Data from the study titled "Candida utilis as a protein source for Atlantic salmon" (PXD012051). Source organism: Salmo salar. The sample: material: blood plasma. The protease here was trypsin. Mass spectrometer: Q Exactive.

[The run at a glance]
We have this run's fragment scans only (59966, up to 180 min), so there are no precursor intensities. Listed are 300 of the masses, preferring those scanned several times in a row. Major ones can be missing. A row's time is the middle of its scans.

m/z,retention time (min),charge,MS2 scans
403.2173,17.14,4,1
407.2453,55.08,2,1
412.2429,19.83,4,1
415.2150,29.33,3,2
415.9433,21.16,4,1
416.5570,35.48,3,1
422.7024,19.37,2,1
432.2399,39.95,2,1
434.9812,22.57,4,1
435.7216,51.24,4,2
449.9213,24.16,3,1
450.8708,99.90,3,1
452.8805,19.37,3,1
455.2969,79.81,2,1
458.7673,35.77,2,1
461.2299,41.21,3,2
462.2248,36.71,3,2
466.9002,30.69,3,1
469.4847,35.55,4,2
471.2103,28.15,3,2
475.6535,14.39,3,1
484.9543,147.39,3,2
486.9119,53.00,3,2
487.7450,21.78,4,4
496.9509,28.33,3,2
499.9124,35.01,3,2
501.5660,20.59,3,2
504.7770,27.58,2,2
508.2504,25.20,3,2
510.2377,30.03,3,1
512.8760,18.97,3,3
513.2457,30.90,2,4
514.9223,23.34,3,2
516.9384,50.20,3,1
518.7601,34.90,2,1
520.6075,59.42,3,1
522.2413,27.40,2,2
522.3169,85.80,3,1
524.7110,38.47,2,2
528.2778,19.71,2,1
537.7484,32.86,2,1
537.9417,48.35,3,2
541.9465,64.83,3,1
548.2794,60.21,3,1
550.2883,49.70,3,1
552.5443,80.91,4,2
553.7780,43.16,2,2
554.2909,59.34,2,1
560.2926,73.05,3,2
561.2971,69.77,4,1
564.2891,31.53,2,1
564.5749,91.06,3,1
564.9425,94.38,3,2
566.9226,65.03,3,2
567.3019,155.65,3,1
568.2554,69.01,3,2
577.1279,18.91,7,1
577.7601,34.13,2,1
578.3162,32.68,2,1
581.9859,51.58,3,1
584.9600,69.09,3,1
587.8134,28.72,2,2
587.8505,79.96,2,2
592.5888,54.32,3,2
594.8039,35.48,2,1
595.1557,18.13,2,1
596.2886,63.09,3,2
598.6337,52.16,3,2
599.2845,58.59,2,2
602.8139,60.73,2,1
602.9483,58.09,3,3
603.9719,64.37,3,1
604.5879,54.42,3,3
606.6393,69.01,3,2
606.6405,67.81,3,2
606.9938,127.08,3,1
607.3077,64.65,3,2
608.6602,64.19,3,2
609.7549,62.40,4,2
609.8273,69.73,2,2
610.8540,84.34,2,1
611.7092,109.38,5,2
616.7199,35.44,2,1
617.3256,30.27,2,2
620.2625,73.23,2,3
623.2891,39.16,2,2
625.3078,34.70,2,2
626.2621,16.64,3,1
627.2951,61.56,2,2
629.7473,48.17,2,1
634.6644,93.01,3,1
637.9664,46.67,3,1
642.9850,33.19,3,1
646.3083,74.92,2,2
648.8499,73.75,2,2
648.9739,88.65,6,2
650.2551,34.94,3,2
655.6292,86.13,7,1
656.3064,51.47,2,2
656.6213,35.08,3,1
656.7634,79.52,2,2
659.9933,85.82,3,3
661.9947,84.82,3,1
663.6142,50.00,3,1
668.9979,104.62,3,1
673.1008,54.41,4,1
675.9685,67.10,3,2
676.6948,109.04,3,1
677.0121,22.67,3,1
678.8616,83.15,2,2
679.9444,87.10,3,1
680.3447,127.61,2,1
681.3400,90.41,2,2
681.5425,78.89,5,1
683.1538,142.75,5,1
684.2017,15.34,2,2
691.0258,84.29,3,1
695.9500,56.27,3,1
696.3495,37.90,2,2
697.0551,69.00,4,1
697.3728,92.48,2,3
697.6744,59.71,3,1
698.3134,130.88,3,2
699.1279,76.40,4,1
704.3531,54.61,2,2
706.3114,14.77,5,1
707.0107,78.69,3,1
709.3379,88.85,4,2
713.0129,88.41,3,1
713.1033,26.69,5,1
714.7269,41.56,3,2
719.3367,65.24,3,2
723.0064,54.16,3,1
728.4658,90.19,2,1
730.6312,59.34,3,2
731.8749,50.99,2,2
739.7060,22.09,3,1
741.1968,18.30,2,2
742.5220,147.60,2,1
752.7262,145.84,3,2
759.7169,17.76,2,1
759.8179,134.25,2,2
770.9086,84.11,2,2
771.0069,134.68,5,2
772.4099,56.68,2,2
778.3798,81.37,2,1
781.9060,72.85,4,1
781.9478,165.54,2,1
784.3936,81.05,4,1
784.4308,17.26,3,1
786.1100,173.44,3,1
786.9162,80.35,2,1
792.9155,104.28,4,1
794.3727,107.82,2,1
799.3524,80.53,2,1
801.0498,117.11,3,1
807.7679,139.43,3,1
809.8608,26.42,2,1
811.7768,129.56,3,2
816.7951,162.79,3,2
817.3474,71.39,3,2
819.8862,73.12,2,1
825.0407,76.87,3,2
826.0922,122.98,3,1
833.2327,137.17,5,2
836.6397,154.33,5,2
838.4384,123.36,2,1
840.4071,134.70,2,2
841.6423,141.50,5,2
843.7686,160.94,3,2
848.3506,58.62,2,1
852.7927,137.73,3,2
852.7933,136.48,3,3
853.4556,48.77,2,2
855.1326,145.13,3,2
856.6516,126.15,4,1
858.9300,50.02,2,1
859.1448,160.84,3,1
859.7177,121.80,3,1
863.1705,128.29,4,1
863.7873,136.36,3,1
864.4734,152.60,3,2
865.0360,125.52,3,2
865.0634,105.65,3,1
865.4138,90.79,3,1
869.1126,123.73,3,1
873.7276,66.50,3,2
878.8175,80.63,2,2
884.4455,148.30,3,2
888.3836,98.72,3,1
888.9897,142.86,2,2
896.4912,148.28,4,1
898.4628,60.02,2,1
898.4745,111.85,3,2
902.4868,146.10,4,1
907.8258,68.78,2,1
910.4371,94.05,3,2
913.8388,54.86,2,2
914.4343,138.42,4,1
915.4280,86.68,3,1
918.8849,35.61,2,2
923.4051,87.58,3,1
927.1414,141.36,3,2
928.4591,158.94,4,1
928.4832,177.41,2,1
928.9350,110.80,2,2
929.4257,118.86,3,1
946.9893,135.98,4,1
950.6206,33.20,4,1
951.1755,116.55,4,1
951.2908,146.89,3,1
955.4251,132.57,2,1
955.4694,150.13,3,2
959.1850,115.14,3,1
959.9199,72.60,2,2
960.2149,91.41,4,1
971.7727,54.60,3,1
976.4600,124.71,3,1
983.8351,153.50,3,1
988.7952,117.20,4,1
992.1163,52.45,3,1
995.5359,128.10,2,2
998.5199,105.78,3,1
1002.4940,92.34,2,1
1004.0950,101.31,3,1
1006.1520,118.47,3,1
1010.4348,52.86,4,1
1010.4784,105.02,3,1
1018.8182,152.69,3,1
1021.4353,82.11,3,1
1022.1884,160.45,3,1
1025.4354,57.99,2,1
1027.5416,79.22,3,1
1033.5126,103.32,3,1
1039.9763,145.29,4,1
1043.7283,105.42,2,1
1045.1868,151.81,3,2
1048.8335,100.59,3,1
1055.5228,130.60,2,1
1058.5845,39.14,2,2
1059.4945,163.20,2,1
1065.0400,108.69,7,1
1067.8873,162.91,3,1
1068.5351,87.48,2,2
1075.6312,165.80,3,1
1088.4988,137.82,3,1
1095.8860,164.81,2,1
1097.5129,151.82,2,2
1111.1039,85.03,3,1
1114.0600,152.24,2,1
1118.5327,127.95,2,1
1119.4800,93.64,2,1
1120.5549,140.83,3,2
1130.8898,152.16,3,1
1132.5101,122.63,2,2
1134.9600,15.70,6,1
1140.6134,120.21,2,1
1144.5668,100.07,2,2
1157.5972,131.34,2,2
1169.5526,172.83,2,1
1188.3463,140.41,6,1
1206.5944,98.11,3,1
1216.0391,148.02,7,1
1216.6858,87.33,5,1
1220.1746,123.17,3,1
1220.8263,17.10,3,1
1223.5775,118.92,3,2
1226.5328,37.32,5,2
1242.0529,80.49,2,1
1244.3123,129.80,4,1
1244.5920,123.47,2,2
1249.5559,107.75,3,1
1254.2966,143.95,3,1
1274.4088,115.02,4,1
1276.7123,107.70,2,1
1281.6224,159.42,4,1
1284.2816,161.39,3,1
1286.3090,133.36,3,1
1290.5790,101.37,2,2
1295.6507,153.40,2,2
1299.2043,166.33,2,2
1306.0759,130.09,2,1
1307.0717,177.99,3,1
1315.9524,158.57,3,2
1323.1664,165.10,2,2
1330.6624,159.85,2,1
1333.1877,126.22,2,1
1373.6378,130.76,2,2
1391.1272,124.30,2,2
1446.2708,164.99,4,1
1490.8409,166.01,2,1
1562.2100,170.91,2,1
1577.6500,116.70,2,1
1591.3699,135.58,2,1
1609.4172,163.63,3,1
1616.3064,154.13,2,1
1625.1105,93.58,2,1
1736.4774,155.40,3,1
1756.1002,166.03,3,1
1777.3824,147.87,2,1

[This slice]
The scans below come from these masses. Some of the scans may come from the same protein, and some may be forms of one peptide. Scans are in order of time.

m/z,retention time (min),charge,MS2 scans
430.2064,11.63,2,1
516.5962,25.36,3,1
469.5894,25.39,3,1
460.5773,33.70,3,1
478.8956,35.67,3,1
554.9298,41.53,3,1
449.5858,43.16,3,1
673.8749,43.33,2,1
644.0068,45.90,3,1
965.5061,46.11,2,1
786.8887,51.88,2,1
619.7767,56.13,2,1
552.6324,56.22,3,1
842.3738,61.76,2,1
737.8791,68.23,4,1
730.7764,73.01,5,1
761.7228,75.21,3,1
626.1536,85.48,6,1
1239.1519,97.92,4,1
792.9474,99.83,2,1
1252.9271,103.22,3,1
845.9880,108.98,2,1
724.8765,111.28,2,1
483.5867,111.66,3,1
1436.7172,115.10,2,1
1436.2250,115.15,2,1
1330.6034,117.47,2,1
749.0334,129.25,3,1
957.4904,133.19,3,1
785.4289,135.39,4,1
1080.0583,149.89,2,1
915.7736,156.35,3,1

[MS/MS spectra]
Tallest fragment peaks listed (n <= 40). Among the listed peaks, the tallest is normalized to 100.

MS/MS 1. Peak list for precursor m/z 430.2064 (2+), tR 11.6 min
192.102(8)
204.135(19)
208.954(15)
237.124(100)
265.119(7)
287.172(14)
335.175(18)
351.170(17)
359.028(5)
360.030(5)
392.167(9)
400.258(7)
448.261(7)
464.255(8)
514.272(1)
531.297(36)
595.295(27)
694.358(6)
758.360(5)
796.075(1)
Annotation: 204.135 (y2), 237.124 (a2), 265.119 (b2), 335.175 (y3), 392.167 (int M[Oxidation]IM), 448.261 (y4), 531.297 (y5-CH4SO), 595.295 (y5), 694.358 (y6-CH4SO), 758.360 (y6)
Candidates:
- TYM[Oxidation]IMGK | 50%
- TYMIM[Oxidation]GK | 50%
The fragments leave the site open.

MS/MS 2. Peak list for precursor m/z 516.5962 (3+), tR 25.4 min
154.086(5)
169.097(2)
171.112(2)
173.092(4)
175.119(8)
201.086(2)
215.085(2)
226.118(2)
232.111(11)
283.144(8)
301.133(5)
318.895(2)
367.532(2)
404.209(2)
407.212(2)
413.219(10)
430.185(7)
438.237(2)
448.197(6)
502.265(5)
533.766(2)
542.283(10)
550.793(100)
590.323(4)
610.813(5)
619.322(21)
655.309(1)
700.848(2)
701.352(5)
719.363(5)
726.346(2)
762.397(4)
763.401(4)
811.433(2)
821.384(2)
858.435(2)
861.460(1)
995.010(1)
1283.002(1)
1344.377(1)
Annotation: 175.119 (y1), 226.118 (int PQ), 283.144 (a2), 367.532 (y10+++), 413.219 (y11+++), 430.185 (b3-H2O), 438.237 (y8++), 448.197 (b3), 502.265 (y9++), 542.283 (y10-NH3++), 550.793 (y10++), 590.323 (y6), 610.813 (y11-NH3++), 619.322 (y11++), 700.848 (y12++), 701.352 (y7-H2O), 719.363 (y7), 858.435 (y8-NH3)
Candidates:
- FYHPQREGGTLSR | 99%

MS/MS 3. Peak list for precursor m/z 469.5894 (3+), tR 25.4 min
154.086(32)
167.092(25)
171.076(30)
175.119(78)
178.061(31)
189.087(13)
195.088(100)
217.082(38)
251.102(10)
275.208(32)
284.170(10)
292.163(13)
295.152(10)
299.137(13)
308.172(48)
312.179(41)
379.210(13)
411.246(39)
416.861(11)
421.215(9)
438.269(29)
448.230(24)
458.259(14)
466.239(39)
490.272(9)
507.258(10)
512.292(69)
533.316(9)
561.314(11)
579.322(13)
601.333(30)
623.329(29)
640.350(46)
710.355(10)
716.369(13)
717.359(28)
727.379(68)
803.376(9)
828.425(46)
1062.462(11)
Annotation: 167.092 (a2), 171.076 (int TS-H2O), 175.119 (y1), 189.087 (int TS), 195.088 (b2), 295.152 (y2-NH3), 308.172 (b3), 312.179 (y2), 379.210 (b4), 411.246 (y3), 448.230 (b9++), 466.239 (b5), 512.292 (y4), 561.314 (b6-H2O), 579.322 (b6), 623.329 (y5-NH3), 640.350 (y5), 710.355 (y6-NH3), 727.379 (y6), 828.425 (y7)
Candidates:
- GHLASITSQTVHR | 99%
Probable second peptide in the scan: KITDETDYYKK, 3+, precursor 468.57. Ions: 275.208 (y2), 438.269 (y3), 458.259 (b4), 601.333 (y4), 803.376 (b7)

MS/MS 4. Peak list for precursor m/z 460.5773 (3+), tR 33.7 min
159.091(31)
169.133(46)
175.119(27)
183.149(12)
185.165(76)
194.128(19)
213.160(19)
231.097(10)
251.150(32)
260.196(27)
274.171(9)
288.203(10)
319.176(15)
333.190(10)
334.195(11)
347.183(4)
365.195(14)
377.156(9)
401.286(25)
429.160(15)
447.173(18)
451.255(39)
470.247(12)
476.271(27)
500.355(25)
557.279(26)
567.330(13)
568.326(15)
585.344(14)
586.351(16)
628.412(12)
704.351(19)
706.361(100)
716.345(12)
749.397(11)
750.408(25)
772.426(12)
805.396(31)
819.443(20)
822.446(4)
Annotation: 175.119 (y1), 251.150 (b2), 347.183 (b3-H2O), 365.195 (b3), 470.247 (y4), 557.279 (y5), 704.351 (y6), 805.396 (y7)
Candidates:
- LHNPITFSSHAR | 99%

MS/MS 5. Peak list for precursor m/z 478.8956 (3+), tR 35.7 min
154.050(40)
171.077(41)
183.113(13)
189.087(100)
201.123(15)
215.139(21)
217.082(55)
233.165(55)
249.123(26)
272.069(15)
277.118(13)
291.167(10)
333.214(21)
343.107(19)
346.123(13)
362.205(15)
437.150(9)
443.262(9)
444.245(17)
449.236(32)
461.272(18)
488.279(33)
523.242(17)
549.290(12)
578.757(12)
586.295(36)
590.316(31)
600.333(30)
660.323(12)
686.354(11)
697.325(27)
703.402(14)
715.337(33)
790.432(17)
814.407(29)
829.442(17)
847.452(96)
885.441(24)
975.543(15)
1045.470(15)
Annotation: 233.165 (a2), 291.167 (y3), 362.205 (y4), 437.150 (int FEC[Carbamidomethyl]), 449.236 (y5), 523.242 (y10++), 578.757 (y11-H2O++), 586.295 (y6), 697.325 (y7-H2O), 715.337 (y7), 814.407 (y8), 885.441 (y9), 1045.470 (y10)
Candidates:
- IFEC[Carbamidomethyl]AVEHSAGSK | 99%
Probable second peptide in the scan: SEELKGSLEQSVK, 3+, precursor 478.59. Ions: 217.082 (b2), 333.214 (y3), 346.123 (b3), 461.272 (y4), 590.316 (y5), 703.402 (y6), 790.432 (y7), 847.452 (y8), 975.543 (y9)

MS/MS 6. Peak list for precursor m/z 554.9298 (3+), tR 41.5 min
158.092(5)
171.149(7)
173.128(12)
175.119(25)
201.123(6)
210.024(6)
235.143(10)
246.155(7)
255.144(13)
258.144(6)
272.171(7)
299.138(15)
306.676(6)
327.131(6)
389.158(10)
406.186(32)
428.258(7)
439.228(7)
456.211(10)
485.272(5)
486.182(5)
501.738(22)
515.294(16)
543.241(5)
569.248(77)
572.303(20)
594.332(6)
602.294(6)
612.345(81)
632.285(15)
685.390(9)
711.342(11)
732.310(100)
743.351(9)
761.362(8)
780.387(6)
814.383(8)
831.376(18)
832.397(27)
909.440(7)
Annotation: 158.092 (y1-NH3), 173.128 (a2), 175.119 (y1), 201.123 (b2), 246.155 (y2), 299.138 (int YY-CO), 327.131 (int YY), 389.158 (y3-NH3), 406.186 (y3), 569.248 (y4), 732.310 (y5), 743.351 (b7-H2O), 761.362 (b7), 814.383 (b8-H2O), 831.376 (y6), 832.397 (b8)
Candidates:
- SLKTEDSAVYYC[Carbamidomethyl]AR | 99%
Probable second peptide in the scan: KETNVLLNPAKHGGEQTSHIPSGVPR, 5+, precursor 554.10. Ions: 258.144 (b2), 272.171 (y2), 428.258 (y4), 515.294 (y5), 572.303 (b5), 612.345 (y6)

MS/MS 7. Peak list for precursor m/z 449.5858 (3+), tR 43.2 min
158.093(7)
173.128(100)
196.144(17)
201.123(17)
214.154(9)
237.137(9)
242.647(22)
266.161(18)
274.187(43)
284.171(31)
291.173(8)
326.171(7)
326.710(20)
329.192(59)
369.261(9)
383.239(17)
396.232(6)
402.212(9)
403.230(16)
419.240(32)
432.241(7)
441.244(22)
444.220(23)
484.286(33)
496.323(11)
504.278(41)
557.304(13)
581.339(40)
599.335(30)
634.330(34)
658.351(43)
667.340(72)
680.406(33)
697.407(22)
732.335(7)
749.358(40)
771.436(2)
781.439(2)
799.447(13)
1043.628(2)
Annotation: 158.093 (y1-NH3), 242.647 (b4++), 274.187 (y2), 291.173 (b5++), 369.261 (b3), 403.230 (y3), 484.286 (b4), 504.278 (y4), 581.339 (b5), 667.340 (y5), 680.406 (b6)
Candidates:
- VLRDPVYTEVR | 99%
Probable second peptide in the scan: QLTLDGPR, 2+, precursor 450.25. Ions: 329.192 (y3), 444.220 (y4), 557.304 (y5), 658.351 (y6), 771.436 (y7)

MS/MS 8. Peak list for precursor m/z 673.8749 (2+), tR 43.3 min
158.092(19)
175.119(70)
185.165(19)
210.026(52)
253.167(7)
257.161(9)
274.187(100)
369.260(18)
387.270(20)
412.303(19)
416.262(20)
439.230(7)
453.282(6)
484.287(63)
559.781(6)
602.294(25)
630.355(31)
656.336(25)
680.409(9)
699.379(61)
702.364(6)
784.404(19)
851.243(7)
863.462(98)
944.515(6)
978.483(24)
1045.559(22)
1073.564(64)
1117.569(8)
The same neutral mass as scan 7, at another charge and at about the same time. Shared peaks include that scan's b3, b4, b6 and y2.
Annotation: 158.092 (y1-NH3), 175.119 (y1), 185.165 (a2), 257.161 (y2-NH3), 274.187 (y2), 369.260 (b3), 484.287 (b4), 680.409 (b6), 863.462 (y7), 944.515 (b8), 978.483 (y8), 1073.564 (b9), 1117.569 (y9-NH3)
Candidates:
- VLRDPVYTEVR | 99%

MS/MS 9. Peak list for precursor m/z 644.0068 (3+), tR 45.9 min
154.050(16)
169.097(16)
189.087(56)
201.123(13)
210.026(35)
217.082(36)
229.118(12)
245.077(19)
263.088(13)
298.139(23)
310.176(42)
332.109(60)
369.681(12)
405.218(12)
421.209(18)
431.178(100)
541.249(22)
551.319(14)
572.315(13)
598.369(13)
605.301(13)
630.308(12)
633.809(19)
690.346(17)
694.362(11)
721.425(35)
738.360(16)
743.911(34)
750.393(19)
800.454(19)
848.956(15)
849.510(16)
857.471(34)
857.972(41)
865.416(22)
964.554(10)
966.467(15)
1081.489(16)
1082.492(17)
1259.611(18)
Annotation: 189.087 (a2), 201.123 (int DL-CO), 217.082 (b2), 229.118 (int DL), 245.077 (int ED), 310.176 (y2), 332.109 (b3), 369.681 (b6++), 421.209 (y3-NH3), 541.249 (b9++), 551.319 (y4), 605.301 (b10++), 633.809 (b11++), 690.346 (b12++), 721.425 (y6), 738.360 (b6), 848.956 (y14-NH3++), 849.510 (y7), 857.471 (y14++), 857.972 (y14++ iso1), 964.554 (y8), 966.467 (b8), 1081.489 (b9), 1082.492 (b9 iso1)
Candidates:
- SEDLHRVEDKGLLQYK | 99%

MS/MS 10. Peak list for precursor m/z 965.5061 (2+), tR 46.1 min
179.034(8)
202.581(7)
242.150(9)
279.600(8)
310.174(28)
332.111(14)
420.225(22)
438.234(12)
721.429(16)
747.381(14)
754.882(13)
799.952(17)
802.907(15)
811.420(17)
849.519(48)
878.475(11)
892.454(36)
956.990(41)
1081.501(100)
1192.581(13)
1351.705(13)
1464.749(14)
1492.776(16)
The same neutral mass as scan 9, in a different charge state and at about the same time. Recurring here: that scan's b3, b9, y2, y6 and y7.
Annotation: 242.150 (int LQ), 310.174 (y2), 332.111 (b3), 420.225 (y3-H2O), 438.234 (y3), 721.429 (y6), 799.952 (y13++), 849.519 (y7), 892.454 (b15++), 956.990 (precursor-NH3++), 1081.501 (b9), 1192.581 (b10-NH3), 1492.776 (b13)
Candidates:
- SEDLHRVEDKGLLQYK | 90%

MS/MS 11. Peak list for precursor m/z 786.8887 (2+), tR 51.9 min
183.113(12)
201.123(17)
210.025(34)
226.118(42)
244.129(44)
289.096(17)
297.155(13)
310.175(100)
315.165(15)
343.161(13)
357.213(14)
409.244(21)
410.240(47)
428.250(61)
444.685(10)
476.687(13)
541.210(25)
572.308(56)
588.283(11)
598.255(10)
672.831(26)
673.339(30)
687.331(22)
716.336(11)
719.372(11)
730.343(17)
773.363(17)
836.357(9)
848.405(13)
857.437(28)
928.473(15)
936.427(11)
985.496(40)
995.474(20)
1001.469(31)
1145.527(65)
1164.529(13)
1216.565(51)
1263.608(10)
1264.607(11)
Annotation: 201.123 (a2), 244.129 (int DK), 289.096 (int AC[Carbamidomethyl]G), 310.175 (y2), 315.165 (int DKA), 357.213 (b3), 409.244 (y3), 410.240 (b4-H2O), 428.250 (b4), 572.308 (y4), 588.283 (b5), 672.831 (y12++), 673.339 (y12++ iso1), 687.331 (y5), 716.336 (b7), 730.343 (y13++), 773.363 (b8), 857.437 (y7), 928.473 (y8), 985.496 (y9), 1001.469 (b10), 1145.527 (y10), 1164.529 (b11), 1216.565 (y11), 1263.608 (b12), 1264.607 (b12 iso1)
Candidates:
- IDKAC[Carbamidomethyl]GAGLDYVYK | 99%

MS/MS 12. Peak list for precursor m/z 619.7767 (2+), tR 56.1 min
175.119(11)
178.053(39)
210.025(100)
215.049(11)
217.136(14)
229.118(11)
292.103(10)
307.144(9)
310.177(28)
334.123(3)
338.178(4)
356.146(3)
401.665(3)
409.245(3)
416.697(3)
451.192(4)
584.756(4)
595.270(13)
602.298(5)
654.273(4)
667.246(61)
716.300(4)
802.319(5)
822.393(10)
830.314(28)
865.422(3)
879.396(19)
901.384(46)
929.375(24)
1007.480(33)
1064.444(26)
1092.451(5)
Relative to scan 11, this peptide measures about 334.22 Da lighter. The peaks in common include that scan's y2 and y3. Moved by the same mass: that scan's b10 to 667.246 (b7 here), b11 to 830.314 (b8 here), b12 to 929.375 (b9 here).
Annotation: 310.177 (y2), 409.245 (y3), 667.246 (b7), 802.319 (a8), 822.393 (y6), 830.314 (b8), 901.384 (a9), 929.375 (b9), 1007.480 (y9), 1064.444 (a10), 1092.451 (b10)
Candidates:
- AC[Carbamidomethyl]GAGLDYVYK with a sodium ion in place of a proton (+21.982 Da); the site is not settled | 90%

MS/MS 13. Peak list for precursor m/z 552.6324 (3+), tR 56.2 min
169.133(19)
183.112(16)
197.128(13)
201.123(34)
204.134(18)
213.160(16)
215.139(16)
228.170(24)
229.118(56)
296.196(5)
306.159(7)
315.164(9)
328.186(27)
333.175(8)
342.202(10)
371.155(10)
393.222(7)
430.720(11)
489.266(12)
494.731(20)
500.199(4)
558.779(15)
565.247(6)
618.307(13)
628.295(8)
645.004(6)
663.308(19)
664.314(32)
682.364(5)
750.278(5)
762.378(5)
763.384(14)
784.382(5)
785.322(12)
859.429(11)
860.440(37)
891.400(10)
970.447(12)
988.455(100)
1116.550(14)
Annotation: 201.123 (a2), 204.134 (y2), 213.160 (int LV), 228.170 (int VK), 229.118 (b2), 315.164 (y3-H2O), 328.186 (int DLV), 333.175 (y3), 342.202 (b3), 371.155 (int PGTD), 489.266 (y5), 494.731 (y10++), 500.199 (int PGTDE), 558.779 (y11++), 618.307 (y6), 763.384 (y15-NH3++), 891.400 (y9), 970.447 (y10-H2O), 988.455 (y10), 1116.550 (y11)
Candidates:
- IDLVVKPGTDEGVEGK | 99%

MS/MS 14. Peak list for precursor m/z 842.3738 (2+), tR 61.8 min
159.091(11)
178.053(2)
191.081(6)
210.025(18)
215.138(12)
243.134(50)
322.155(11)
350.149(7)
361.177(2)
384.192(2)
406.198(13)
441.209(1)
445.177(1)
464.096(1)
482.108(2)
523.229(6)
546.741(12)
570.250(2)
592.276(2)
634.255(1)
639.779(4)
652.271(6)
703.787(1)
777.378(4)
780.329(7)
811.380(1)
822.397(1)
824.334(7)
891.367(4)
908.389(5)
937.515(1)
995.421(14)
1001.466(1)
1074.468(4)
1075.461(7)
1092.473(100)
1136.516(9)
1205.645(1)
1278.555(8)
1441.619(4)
Annotation: 159.091 (immonium W), 215.138 (a2), 243.134 (b2), 322.155 (int YW-CO), 350.149 (int YW), 406.198 (b3), 441.209 (int PSQQ), 523.229 (y4), 546.741 (y9++), 570.250 (int PSQQE), 592.276 (b4), 634.255 (y5-H2O), 639.779 (y10++), 652.271 (y5), 780.329 (y6), 891.367 (y7-NH3), 908.389 (y7), 995.421 (y8), 1074.468 (y9-H2O), 1092.473 (y9), 1278.555 (y10), 1441.619 (y11)
Candidates:
- IEYWPSQQEC[Carbamidomethyl]TSR | 99%

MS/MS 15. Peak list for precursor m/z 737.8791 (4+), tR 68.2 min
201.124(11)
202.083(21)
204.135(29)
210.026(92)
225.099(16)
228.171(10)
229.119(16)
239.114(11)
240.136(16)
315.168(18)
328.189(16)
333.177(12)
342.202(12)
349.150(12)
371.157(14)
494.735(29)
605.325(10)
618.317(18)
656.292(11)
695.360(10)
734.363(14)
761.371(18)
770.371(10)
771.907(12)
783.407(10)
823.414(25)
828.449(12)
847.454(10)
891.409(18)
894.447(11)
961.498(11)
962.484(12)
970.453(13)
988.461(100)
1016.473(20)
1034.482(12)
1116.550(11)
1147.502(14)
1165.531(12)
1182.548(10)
Against scan 13, this peptide measures about 1292.61 Da heavier. Recurring here: that scan's y2, y3, y6, y9, y10, y10++ and y11.
Annotation: 201.124 (int ID-CO), 204.135 (y2), 228.171 (int VK), 229.119 (int ID), 239.114 (int TH), 315.168 (y3-H2O), 328.189 (int DLV), 333.177 (y3), 342.202 (int IDL), 371.157 (int PGTD), 494.735 (y10++), 618.317 (y6), 761.371 (b13++), 770.371 (b7), 771.907 (y15++), 828.449 (y16++), 891.409 (y9), 970.453 (y10-H2O), 988.461 (y10), 1016.473 (b9-H2O), 1034.482 (b9), 1116.550 (y11), 1165.531 (b10)
Candidates:
- LTTHTDTYTMKIDLVVKPGTDEGVEGK | 90%

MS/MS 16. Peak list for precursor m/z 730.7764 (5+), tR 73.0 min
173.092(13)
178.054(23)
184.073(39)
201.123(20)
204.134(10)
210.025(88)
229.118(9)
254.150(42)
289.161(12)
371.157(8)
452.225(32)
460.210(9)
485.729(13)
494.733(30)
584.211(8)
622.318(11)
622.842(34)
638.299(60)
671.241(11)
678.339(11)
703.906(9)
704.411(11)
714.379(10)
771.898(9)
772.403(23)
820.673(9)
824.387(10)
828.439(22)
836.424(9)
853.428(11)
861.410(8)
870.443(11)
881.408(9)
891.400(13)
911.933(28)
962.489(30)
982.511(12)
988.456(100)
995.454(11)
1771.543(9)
Annotation: 173.092 (b2), 204.134 (y2), 254.150 (b3-H2O), 371.157 (int PGTD), 485.729 (y10-H2O++), 494.733 (y10++), 714.379 (y14++), 771.898 (y15++), 772.403 (y15++ iso1), 828.439 (y16++), 891.400 (y9), 988.456 (y10)
Candidates:
- ATVVDSKLTTHTDTYTMKIDLVVKPGTDEGVEGK as its M+1 isotope | 60%
- something else | 40%

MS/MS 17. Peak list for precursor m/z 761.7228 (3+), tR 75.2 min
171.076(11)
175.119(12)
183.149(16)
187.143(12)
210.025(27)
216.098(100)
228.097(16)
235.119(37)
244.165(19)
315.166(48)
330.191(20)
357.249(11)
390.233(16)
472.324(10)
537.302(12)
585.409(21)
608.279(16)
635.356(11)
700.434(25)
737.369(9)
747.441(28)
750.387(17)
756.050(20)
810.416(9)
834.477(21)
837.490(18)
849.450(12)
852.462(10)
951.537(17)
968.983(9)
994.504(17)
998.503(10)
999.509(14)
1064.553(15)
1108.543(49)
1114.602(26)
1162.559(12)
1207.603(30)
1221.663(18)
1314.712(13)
Annotation: 175.119 (y1), 235.119 (b2), 330.191 (b3-H2O), 472.324 (y4), 585.409 (y5), 608.279 (b5-H2O), 700.434 (y6), 756.050 (precursor-NH3+++), 837.490 (y7), 951.537 (y8), 1064.553 (y18-H2O++), 1114.602 (y9), 1314.712 (y11)
Candidates:
- HPLYDSQQSLYNHDIALLR | 99%

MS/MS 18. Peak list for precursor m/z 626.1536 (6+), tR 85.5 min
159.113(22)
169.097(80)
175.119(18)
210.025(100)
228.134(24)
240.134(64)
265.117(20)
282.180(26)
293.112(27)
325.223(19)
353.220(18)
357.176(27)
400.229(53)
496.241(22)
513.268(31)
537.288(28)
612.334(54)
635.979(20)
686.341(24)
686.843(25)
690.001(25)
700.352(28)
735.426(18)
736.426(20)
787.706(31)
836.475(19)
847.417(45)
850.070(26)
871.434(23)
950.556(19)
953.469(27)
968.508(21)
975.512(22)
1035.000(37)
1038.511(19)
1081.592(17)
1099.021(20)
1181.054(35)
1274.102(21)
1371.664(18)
Annotation: 169.097 (int PA), 175.119 (y1), 228.134 (b2), 240.134 (int PAA), 265.117 (int YE-CO), 293.112 (int YE), 353.220 (int PAAI), 357.176 (b3), 400.229 (y3), 496.241 (b5-NH3), 513.268 (b5), 537.288 (y4), 612.334 (b6), 635.979 (y14+++), 686.341 (y10++), 686.843 (y10++ iso1), 700.352 (y5), 787.706 (y17+++), 847.417 (y6), 953.469 (y14++), 975.512 (y7), 1035.000 (y15++), 1181.054 (y17++), 1274.102 (y19++), 1371.664 (y10)
Candidates:
- VQEVGVLQPAAISVYEYYN[Deamidated]QKHC[Carbamidomethyl]VKFYHPQR | 45%
- VQEVGVLQPAAISVYEYYNQKHC[Carbamidomethyl]VKFYHPQR as its M+1 isotope | 20%
- VQEVGVLQPAAISVYEYYNQ[Deamidated]KHC[Carbamidomethyl]VKFYHPQR | 15%
- something else | 20%

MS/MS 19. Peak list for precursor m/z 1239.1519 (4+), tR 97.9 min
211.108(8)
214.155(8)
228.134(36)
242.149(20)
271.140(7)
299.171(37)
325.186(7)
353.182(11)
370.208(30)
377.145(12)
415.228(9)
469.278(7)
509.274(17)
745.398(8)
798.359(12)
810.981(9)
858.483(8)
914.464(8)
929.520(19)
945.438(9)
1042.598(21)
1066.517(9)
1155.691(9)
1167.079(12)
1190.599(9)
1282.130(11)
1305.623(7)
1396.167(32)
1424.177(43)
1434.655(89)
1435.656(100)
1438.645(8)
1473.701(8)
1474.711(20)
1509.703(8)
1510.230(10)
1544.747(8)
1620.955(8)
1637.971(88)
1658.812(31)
Annotation: nothing assigned
Candidates: unassigned

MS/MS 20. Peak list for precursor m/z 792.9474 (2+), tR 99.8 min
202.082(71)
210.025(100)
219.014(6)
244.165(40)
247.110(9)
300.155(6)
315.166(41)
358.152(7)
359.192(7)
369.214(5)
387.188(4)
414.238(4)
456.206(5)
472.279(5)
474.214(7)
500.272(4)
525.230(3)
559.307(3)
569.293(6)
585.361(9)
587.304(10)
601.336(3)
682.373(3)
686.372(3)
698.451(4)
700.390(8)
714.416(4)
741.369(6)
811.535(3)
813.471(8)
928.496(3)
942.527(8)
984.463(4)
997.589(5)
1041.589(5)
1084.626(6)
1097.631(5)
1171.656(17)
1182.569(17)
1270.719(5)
Annotation: 202.082 (b2), 244.165 (y2), 300.155 (int GEL), 315.166 (b3), 359.192 (y3), 387.188 (int SGEL), 414.238 (b4), 472.279 (y4), 585.361 (y5), 698.451 (y6), 811.535 (y7), 997.589 (y9), 1084.626 (y10), 1171.656 (y11), 1270.719 (y12)
Candidates:
- SNLVSSGELILIDPK | 99%

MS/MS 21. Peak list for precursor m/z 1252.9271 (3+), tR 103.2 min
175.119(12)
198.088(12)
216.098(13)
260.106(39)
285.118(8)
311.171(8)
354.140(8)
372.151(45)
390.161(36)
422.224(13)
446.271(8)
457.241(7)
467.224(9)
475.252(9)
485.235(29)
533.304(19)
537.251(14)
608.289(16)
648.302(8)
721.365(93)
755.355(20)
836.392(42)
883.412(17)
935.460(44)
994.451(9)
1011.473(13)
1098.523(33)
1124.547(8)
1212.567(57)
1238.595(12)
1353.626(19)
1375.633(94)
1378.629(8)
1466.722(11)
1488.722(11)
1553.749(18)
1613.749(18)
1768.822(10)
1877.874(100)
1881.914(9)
Annotation: nothing assigned
Candidates: not identified

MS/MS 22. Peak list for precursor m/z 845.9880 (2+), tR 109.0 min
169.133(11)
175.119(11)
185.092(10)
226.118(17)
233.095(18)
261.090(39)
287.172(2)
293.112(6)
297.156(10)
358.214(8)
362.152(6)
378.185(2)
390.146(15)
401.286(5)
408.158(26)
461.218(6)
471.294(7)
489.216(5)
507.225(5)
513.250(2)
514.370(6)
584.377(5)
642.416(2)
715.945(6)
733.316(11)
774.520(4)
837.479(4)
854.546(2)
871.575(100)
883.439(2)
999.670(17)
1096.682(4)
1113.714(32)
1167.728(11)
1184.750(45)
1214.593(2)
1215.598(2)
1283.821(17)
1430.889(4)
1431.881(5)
Annotation: 175.119 (y1), 233.095 (a2), 261.090 (b2), 358.214 (int PFL), 378.185 (int MFV), 390.146 (b3-H2O), 401.286 (y3), 408.158 (b3), 471.294 (int PFLL), 489.216 (b4-H2O), 507.225 (b4), 514.370 (y4), 584.377 (int PFLLL), 642.416 (y11++), 715.945 (y12++), 774.520 (y6), 837.479 (precursor-NH3++), 854.546 (y7-NH3), 871.575 (y7), 999.670 (y8), 1096.682 (y9-NH3), 1113.714 (y9), 1167.728 (y10-NH3), 1184.750 (y10), 1283.821 (y11), 1430.889 (y12), 1431.881 (y12 iso1)
Candidates:
- EMFVANKPFLLLIR | 99%

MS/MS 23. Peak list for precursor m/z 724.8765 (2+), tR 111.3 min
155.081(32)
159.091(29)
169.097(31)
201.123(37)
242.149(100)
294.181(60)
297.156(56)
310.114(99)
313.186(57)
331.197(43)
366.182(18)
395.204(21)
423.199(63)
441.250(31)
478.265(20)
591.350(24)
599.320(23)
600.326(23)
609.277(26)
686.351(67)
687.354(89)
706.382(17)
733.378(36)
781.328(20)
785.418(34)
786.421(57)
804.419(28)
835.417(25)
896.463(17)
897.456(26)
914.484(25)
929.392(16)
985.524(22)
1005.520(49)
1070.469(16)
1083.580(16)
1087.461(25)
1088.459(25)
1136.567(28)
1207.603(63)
Annotation: 242.149 (b2), 313.186 (b3), 331.197 (y3), 478.265 (y4), 591.350 (y5), 706.382 (y6), 835.417 (y7), 1005.520 (y9), 1136.567 (y10), 1207.603 (y11)
Candidates:
- LQAMGLEDLFSPK | 99%

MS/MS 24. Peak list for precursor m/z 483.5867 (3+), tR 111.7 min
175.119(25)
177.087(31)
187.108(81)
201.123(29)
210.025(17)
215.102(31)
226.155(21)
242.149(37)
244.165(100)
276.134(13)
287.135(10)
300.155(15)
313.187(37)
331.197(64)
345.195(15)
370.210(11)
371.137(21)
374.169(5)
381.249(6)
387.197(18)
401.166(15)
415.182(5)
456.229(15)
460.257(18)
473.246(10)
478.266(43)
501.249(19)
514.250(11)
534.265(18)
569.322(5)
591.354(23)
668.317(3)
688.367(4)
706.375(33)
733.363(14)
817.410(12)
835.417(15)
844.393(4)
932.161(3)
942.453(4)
Same neutral mass as scan 23, in a different charge state and at about the same time. The peaks in common include scan 23's b2, b3, y3, y4, y5, y6 and y7.
Annotation: 226.155 (y2-H2O), 242.149 (b2), 244.165 (y2), 300.155 (int GLE), 313.187 (b3), 331.197 (y3), 415.182 (int GLED), 460.257 (y4-H2O), 478.266 (y4), 501.249 (b5), 591.354 (y5), 688.367 (y6-H2O), 706.375 (y6), 817.410 (y7-H2O), 835.417 (y7)
Candidates:
- LQAMGLEDLFSPK | 99%

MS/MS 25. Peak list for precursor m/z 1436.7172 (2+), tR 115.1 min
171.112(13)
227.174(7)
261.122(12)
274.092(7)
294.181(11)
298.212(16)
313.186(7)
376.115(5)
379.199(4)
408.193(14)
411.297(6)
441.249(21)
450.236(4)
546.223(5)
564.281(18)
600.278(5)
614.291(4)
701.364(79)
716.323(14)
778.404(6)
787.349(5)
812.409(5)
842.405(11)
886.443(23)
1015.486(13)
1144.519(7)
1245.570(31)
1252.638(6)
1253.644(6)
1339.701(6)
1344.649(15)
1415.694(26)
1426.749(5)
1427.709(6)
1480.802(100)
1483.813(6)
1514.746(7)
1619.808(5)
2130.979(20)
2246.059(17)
Annotation: 313.186 (b3), 379.199 (y3), 441.249 (b4), 450.236 (y4), 701.364 (b13++), 842.405 (y8), 1252.638 (y12), 1253.644 (y12 iso1), 1339.701 (y13), 1427.709 (precursor-NH3++), 1514.746 (b14-H2O), 2130.979 (y20-H2O), 2246.059 (y21)
Candidates:
- QLAQGKPSESN[Deamidated]IFMSPISISSAFAMTK as its M+1 isotope | 75%
- QLAQGKPSESNIFMSPISISSAFAMTK as its M+2 isotope | 15%
A deamidated peptide is hard to tell from a heavier isotope of the unmodified one.

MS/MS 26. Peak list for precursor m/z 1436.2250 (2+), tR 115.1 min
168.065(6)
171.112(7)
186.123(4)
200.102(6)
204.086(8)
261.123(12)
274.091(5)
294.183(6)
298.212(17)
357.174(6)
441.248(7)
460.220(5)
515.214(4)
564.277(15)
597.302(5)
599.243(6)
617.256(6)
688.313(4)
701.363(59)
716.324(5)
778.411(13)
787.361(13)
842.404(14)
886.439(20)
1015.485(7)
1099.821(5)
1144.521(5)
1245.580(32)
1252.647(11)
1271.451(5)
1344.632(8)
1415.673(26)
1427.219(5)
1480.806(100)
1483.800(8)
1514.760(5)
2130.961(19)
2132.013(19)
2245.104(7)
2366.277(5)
Annotation: 441.248 (b4), 597.302 (y5), 842.404 (y8), 1252.647 (y12), 1427.219 (precursor-NH3++), 1514.760 (b14-NH3), 2245.104 (y21)
Candidates:
- QLAQGKPSESNIFMSPISISSAFAMTK as its M+1 isotope | 60%
- something else | 40%

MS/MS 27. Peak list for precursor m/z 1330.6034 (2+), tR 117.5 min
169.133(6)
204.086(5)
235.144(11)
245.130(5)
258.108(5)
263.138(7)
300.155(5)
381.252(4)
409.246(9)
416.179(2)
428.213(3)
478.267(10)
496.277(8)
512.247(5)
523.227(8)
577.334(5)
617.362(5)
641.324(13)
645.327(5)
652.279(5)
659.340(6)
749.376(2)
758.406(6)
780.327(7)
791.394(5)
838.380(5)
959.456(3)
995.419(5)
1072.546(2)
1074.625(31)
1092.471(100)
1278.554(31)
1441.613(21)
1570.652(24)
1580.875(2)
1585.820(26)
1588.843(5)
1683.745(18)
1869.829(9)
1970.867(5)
Against scan 14, the neutral mass is about 976.46 Da heavier. The peaks in common include scan 14's y4, y5, y6, y8, y9, y10 and y11.
Annotation: 235.144 (a2), 245.130 (b2-H2O), 258.108 (int EQ), 263.138 (b2), 300.155 (int LGE), 416.179 (int GEQT), 428.213 (int LGEQ), 523.227 (y4), 652.279 (y5), 780.327 (y6), 791.394 (b7), 959.456 (b8-H2O), 995.419 (y8), 1072.546 (b9-H2O), 1092.471 (y9), 1278.554 (y10), 1441.613 (y11), 1570.652 (y12), 1683.745 (y13), 1869.829 (y14), 1970.867 (y15)
Candidates:
- YVLGEQTWIEYWPSQQEC[Carbamidomethyl]TSR | 99%

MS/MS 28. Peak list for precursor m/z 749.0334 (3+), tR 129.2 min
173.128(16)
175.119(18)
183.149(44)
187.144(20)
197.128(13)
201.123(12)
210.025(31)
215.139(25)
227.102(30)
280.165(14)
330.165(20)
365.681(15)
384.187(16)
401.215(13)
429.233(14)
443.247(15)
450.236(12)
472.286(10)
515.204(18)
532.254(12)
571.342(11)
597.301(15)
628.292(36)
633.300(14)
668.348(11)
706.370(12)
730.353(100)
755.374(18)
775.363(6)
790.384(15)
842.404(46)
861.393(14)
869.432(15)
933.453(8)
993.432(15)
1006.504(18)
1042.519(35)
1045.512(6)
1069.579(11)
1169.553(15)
Annotation: 450.236 (y4), 515.204 (b5), 597.301 (y5), 628.292 (b6), 668.348 (y6), 755.374 (y7), 775.363 (b7), 842.404 (y8), 993.432 (b9), 1042.519 (y10)
Candidates:
- PSESNIFMSPISISSAFAMTK | 99%

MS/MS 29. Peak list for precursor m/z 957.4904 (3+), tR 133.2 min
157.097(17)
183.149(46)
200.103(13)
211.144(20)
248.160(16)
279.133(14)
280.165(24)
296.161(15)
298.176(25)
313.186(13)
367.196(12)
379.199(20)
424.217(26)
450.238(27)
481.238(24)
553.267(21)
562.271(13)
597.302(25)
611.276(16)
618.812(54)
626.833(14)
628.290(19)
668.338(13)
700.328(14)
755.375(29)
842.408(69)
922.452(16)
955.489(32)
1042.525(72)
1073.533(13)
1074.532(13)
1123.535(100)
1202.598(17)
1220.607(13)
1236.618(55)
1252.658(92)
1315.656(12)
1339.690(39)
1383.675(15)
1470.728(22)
Compared with scan 28, this peptide measures about 625.37 Da heavier. Recurring here: scan 28's y4, y5, y6, y7, y8 and y10.
Annotation: 183.149 (int PI-CO), 200.103 (int AQ), 211.144 (int PI), 248.160 (y2), 280.165 (int SPI-H2O), 296.161 (b3-NH3), 298.176 (int SPI), 313.186 (b3), 379.199 (y3), 424.217 (b4-NH3), 450.238 (y4), 481.238 (b5-NH3), 562.271 (b11-NH3++), 597.302 (y5), 618.812 (b12-NH3++), 626.833 (y12++), 628.290 (int PSESNI), 668.338 (y6), 755.375 (y7), 842.408 (y8), 922.452 (b9-NH3), 955.489 (y9), 1042.525 (y10), 1123.535 (b11-NH3), 1202.598 (b23-NH3++), 1236.618 (b12-NH3), 1252.658 (y12), 1339.690 (y13), 1470.728 (y14)
Candidates:
- QLAQGKPSESNIFMSPISISSAFAMTK | 99%

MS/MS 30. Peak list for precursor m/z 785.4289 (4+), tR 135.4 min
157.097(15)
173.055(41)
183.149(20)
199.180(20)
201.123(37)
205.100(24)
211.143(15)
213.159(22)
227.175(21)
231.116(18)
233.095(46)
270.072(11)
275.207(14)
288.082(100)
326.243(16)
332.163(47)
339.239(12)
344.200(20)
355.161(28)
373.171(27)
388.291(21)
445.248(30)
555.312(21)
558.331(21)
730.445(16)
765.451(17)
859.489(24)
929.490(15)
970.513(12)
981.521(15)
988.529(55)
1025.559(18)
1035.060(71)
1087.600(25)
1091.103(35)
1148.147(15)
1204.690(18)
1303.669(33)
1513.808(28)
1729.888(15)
Annotation: 173.055 (b2), 183.149 (int LP-CO), 199.180 (int LI-CO), 201.123 (int LS), 205.100 (int TM-CO), 211.143 (int LP), 213.159 (int VL), 227.175 (int LI), 231.116 (int MV), 233.095 (int TM), 270.072 (b3-H2O), 275.207 (y2), 288.082 (b3), 326.243 (int VLI), 332.163 (int TMV), 339.239 (int PLK), 344.200 (int MVL), 388.291 (y3), 445.248 (int ITMV), 555.312 (int PLKDT), 730.445 (y6), 859.489 (y7), 929.490 (y16++), 970.513 (y8-H2O), 988.529 (y8), 1025.559 (y18-H2O++), 1087.600 (y9), 1091.103 (y19++), 1303.669 (y11), 1513.808 (y13), 1729.888 (y15)
Candidates:
- GDDITMVLILPLKDTPLSEVEENLDLKK | 90%

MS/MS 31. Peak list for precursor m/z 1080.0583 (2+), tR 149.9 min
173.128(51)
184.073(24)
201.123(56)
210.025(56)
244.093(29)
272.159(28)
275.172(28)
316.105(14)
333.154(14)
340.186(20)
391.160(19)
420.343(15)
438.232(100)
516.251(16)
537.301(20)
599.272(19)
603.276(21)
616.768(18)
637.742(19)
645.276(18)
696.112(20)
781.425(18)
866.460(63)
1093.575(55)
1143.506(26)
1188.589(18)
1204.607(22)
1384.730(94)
Annotation: 173.128 (a2), 201.123 (b2), 244.093 (int NE), 272.159 (b3), 275.172 (y3), 333.154 (int AFN), 391.160 (int FNE), 438.232 (y4), 516.251 (b5-NH3), 537.301 (y5), 645.276 (b6-NH3), 866.460 (y8), 1093.575 (y10), 1204.607 (y11-NH3), 1384.730 (y12)
Candidates:
- SLAFNEIYQNISELVYGAK | 90%

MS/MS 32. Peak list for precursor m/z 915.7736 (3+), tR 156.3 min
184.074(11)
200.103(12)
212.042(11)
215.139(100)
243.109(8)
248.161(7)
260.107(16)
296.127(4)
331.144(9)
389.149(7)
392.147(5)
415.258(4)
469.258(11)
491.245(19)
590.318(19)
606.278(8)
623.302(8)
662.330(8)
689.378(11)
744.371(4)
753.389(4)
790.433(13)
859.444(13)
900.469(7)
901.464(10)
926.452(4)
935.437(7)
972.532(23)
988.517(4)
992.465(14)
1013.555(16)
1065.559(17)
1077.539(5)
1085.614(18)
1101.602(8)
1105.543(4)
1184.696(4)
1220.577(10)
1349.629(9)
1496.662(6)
Annotation: 215.139 (y2), 260.107 (b2-H2O), 331.144 (int C[Carbamidomethyl]LG), 389.149 (int EVC[Carbamidomethyl]), 392.147 (int DEF), 662.330 (b5), 926.452 (b15++), 935.437 (b7), 992.465 (b8), 1105.543 (b9), 1220.577 (b10), 1349.629 (b11), 1496.662 (b12)
Candidates:
- NYREVC[Carbamidomethyl]LGIDEFINQITTFGC[Carbamidomethyl]PV | 90%

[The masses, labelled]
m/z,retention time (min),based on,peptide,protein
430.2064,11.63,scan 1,TYM[Oxidation]IMGK (site uncertain),Complement C3 (A0A1S3QRL5)
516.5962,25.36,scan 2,FYHPQREGGTLSR,Complement C3 (A0A1S3QRL5)
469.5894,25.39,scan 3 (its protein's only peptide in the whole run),GHLASITSQTVHR,Titin homolog (A0A1S3PQA1) (rests on one peptide)
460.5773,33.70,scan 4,LHNPITFSSHAR,f9a
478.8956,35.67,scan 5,IFEC[Carbamidomethyl]AVEHSAGSK,LOW QUALITY PROTEIN: uncharacterized protein (A0ABM3EK03)
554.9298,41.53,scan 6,SLKTEDSAVYYC[Carbamidomethyl]AR,LOW QUALITY PROTEIN: uncharacterized protein (A0ABM3EK03)
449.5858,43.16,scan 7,VLRDPVYTEVR,Zona pellucida sperm-binding protein 4 (A0A1S3MLW1)
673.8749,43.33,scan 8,VLRDPVYTEVR,Zona pellucida sperm-binding protein 4 (A0A1S3MLW1)
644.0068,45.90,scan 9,SEDLHRVEDKGLLQYK,Complement C3 (A0A1S3QRL5)
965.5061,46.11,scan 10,SEDLHRVEDKGLLQYK,Complement C3 (A0A1S3QRL5)
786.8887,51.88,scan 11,IDKAC[Carbamidomethyl]GAGLDYVYK,Complement C3 (A0A1S3QRL5)
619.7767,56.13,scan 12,AC[Carbamidomethyl]GAGLDYVYK with a sodium ion in place of a proton (+21.982 Da); the site is not settled,Complement C3 (A0A1S3QRL5)
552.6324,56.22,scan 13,IDLVVKPGTDEGVEGK,Complement C3 (A0A1S3QRL5)
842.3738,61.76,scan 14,IEYWPSQQEC[Carbamidomethyl]TSR,Complement C3 (A0A1S3QRL5)
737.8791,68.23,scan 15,LTTHTDTYTMKIDLVVKPGTDEGVEGK,Complement C3 (A0A1S3QRL5)
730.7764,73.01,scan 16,ATVVDSKLTTHTDTYTMKIDLVVKPGTDEGVEGK as its M+1 isotope (uncertain),"Complement C3 (A0A1S3QRL5), if the peptide is right"
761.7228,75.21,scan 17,HPLYDSQQSLYNHDIALLR,f9a
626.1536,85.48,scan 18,VQEVGVLQPAAISVYEYYN[Deamidated]QKHC[Carbamidomethyl]VKFYHPQR (modification uncertain),Complement C3 (A0A1S3QRL5)
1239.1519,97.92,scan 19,unlabelled,-
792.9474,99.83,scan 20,SNLVSSGELILIDPK,Zona pellucida sperm-binding protein 4 (A0A1S3MLW1)
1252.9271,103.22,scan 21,unlabelled,-
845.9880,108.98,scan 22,EMFVANKPFLLLIR,antithrombin
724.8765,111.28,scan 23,LQAMGLEDLFSPK,antithrombin
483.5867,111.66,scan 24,LQAMGLEDLFSPK,antithrombin
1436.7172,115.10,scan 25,QLAQGKPSESN[Deamidated]IFMSPISISSAFAMTK as its M+1 isotope (uncertain),antithrombin
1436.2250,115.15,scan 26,QLAQGKPSESNIFMSPISISSAFAMTK as its M+1 isotope (uncertain),"antithrombin, if the peptide is right"
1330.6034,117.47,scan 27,YVLGEQTWIEYWPSQQEC[Carbamidomethyl]TSR,Complement C3 (A0A1S3QRL5)
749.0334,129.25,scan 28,PSESNIFMSPISISSAFAMTK,antithrombin
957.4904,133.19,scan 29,QLAQGKPSESNIFMSPISISSAFAMTK,antithrombin
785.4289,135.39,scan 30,GDDITMVLILPLKDTPLSEVEENLDLKK,antithrombin
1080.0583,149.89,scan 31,SLAFNEIYQNISELVYGAK,antithrombin
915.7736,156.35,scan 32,NYREVC[Carbamidomethyl]LGIDEFINQITTFGC[Carbamidomethyl]PV,Complement C3 (A0A1S3QRL5)

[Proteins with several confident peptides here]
- Scans 1, 2, 9, 10, 11, 12, 13, 14, 15, 18, 27 and 32: 11 peptides of Complement C3 (LOC106595495, A0A1S3QRL5). These scans cover residues 1466-1503, 1530-1543, 1551-1577 and 1598-1664 of its 1664 residues. Scan 16 may belong here too.
- Scans 4 and 17: 2 peptides of Coagulation factor IX (f9a, A0A1S3STQ4). These scans cover residues 326-356 of its 496 residues.
- Scans 5 and 6: 2 peptides of LOW QUALITY PROTEIN: uncharacterized protein (LOC106601675, A0ABM3EK03). These scans cover residues 99-112 and 214-226 of its 2529 residues.
- Scans 7, 8 and 20: 2 peptides of Zona pellucida sperm-binding protein 4 (LOC106573520, A0A1S3MLW1). These scans cover residues 377-387 and 513-527 of its 531 residues.
- Scans 22, 23, 24, 25, 28, 29, 30 and 31: 6 peptides of Antithrombin-III (antithrombin, Q9PTA8). These scans cover residues 84-110, 170-188, 296-323, 355-367 and 420-433 of its 452 residues. Scan 26 may belong here too.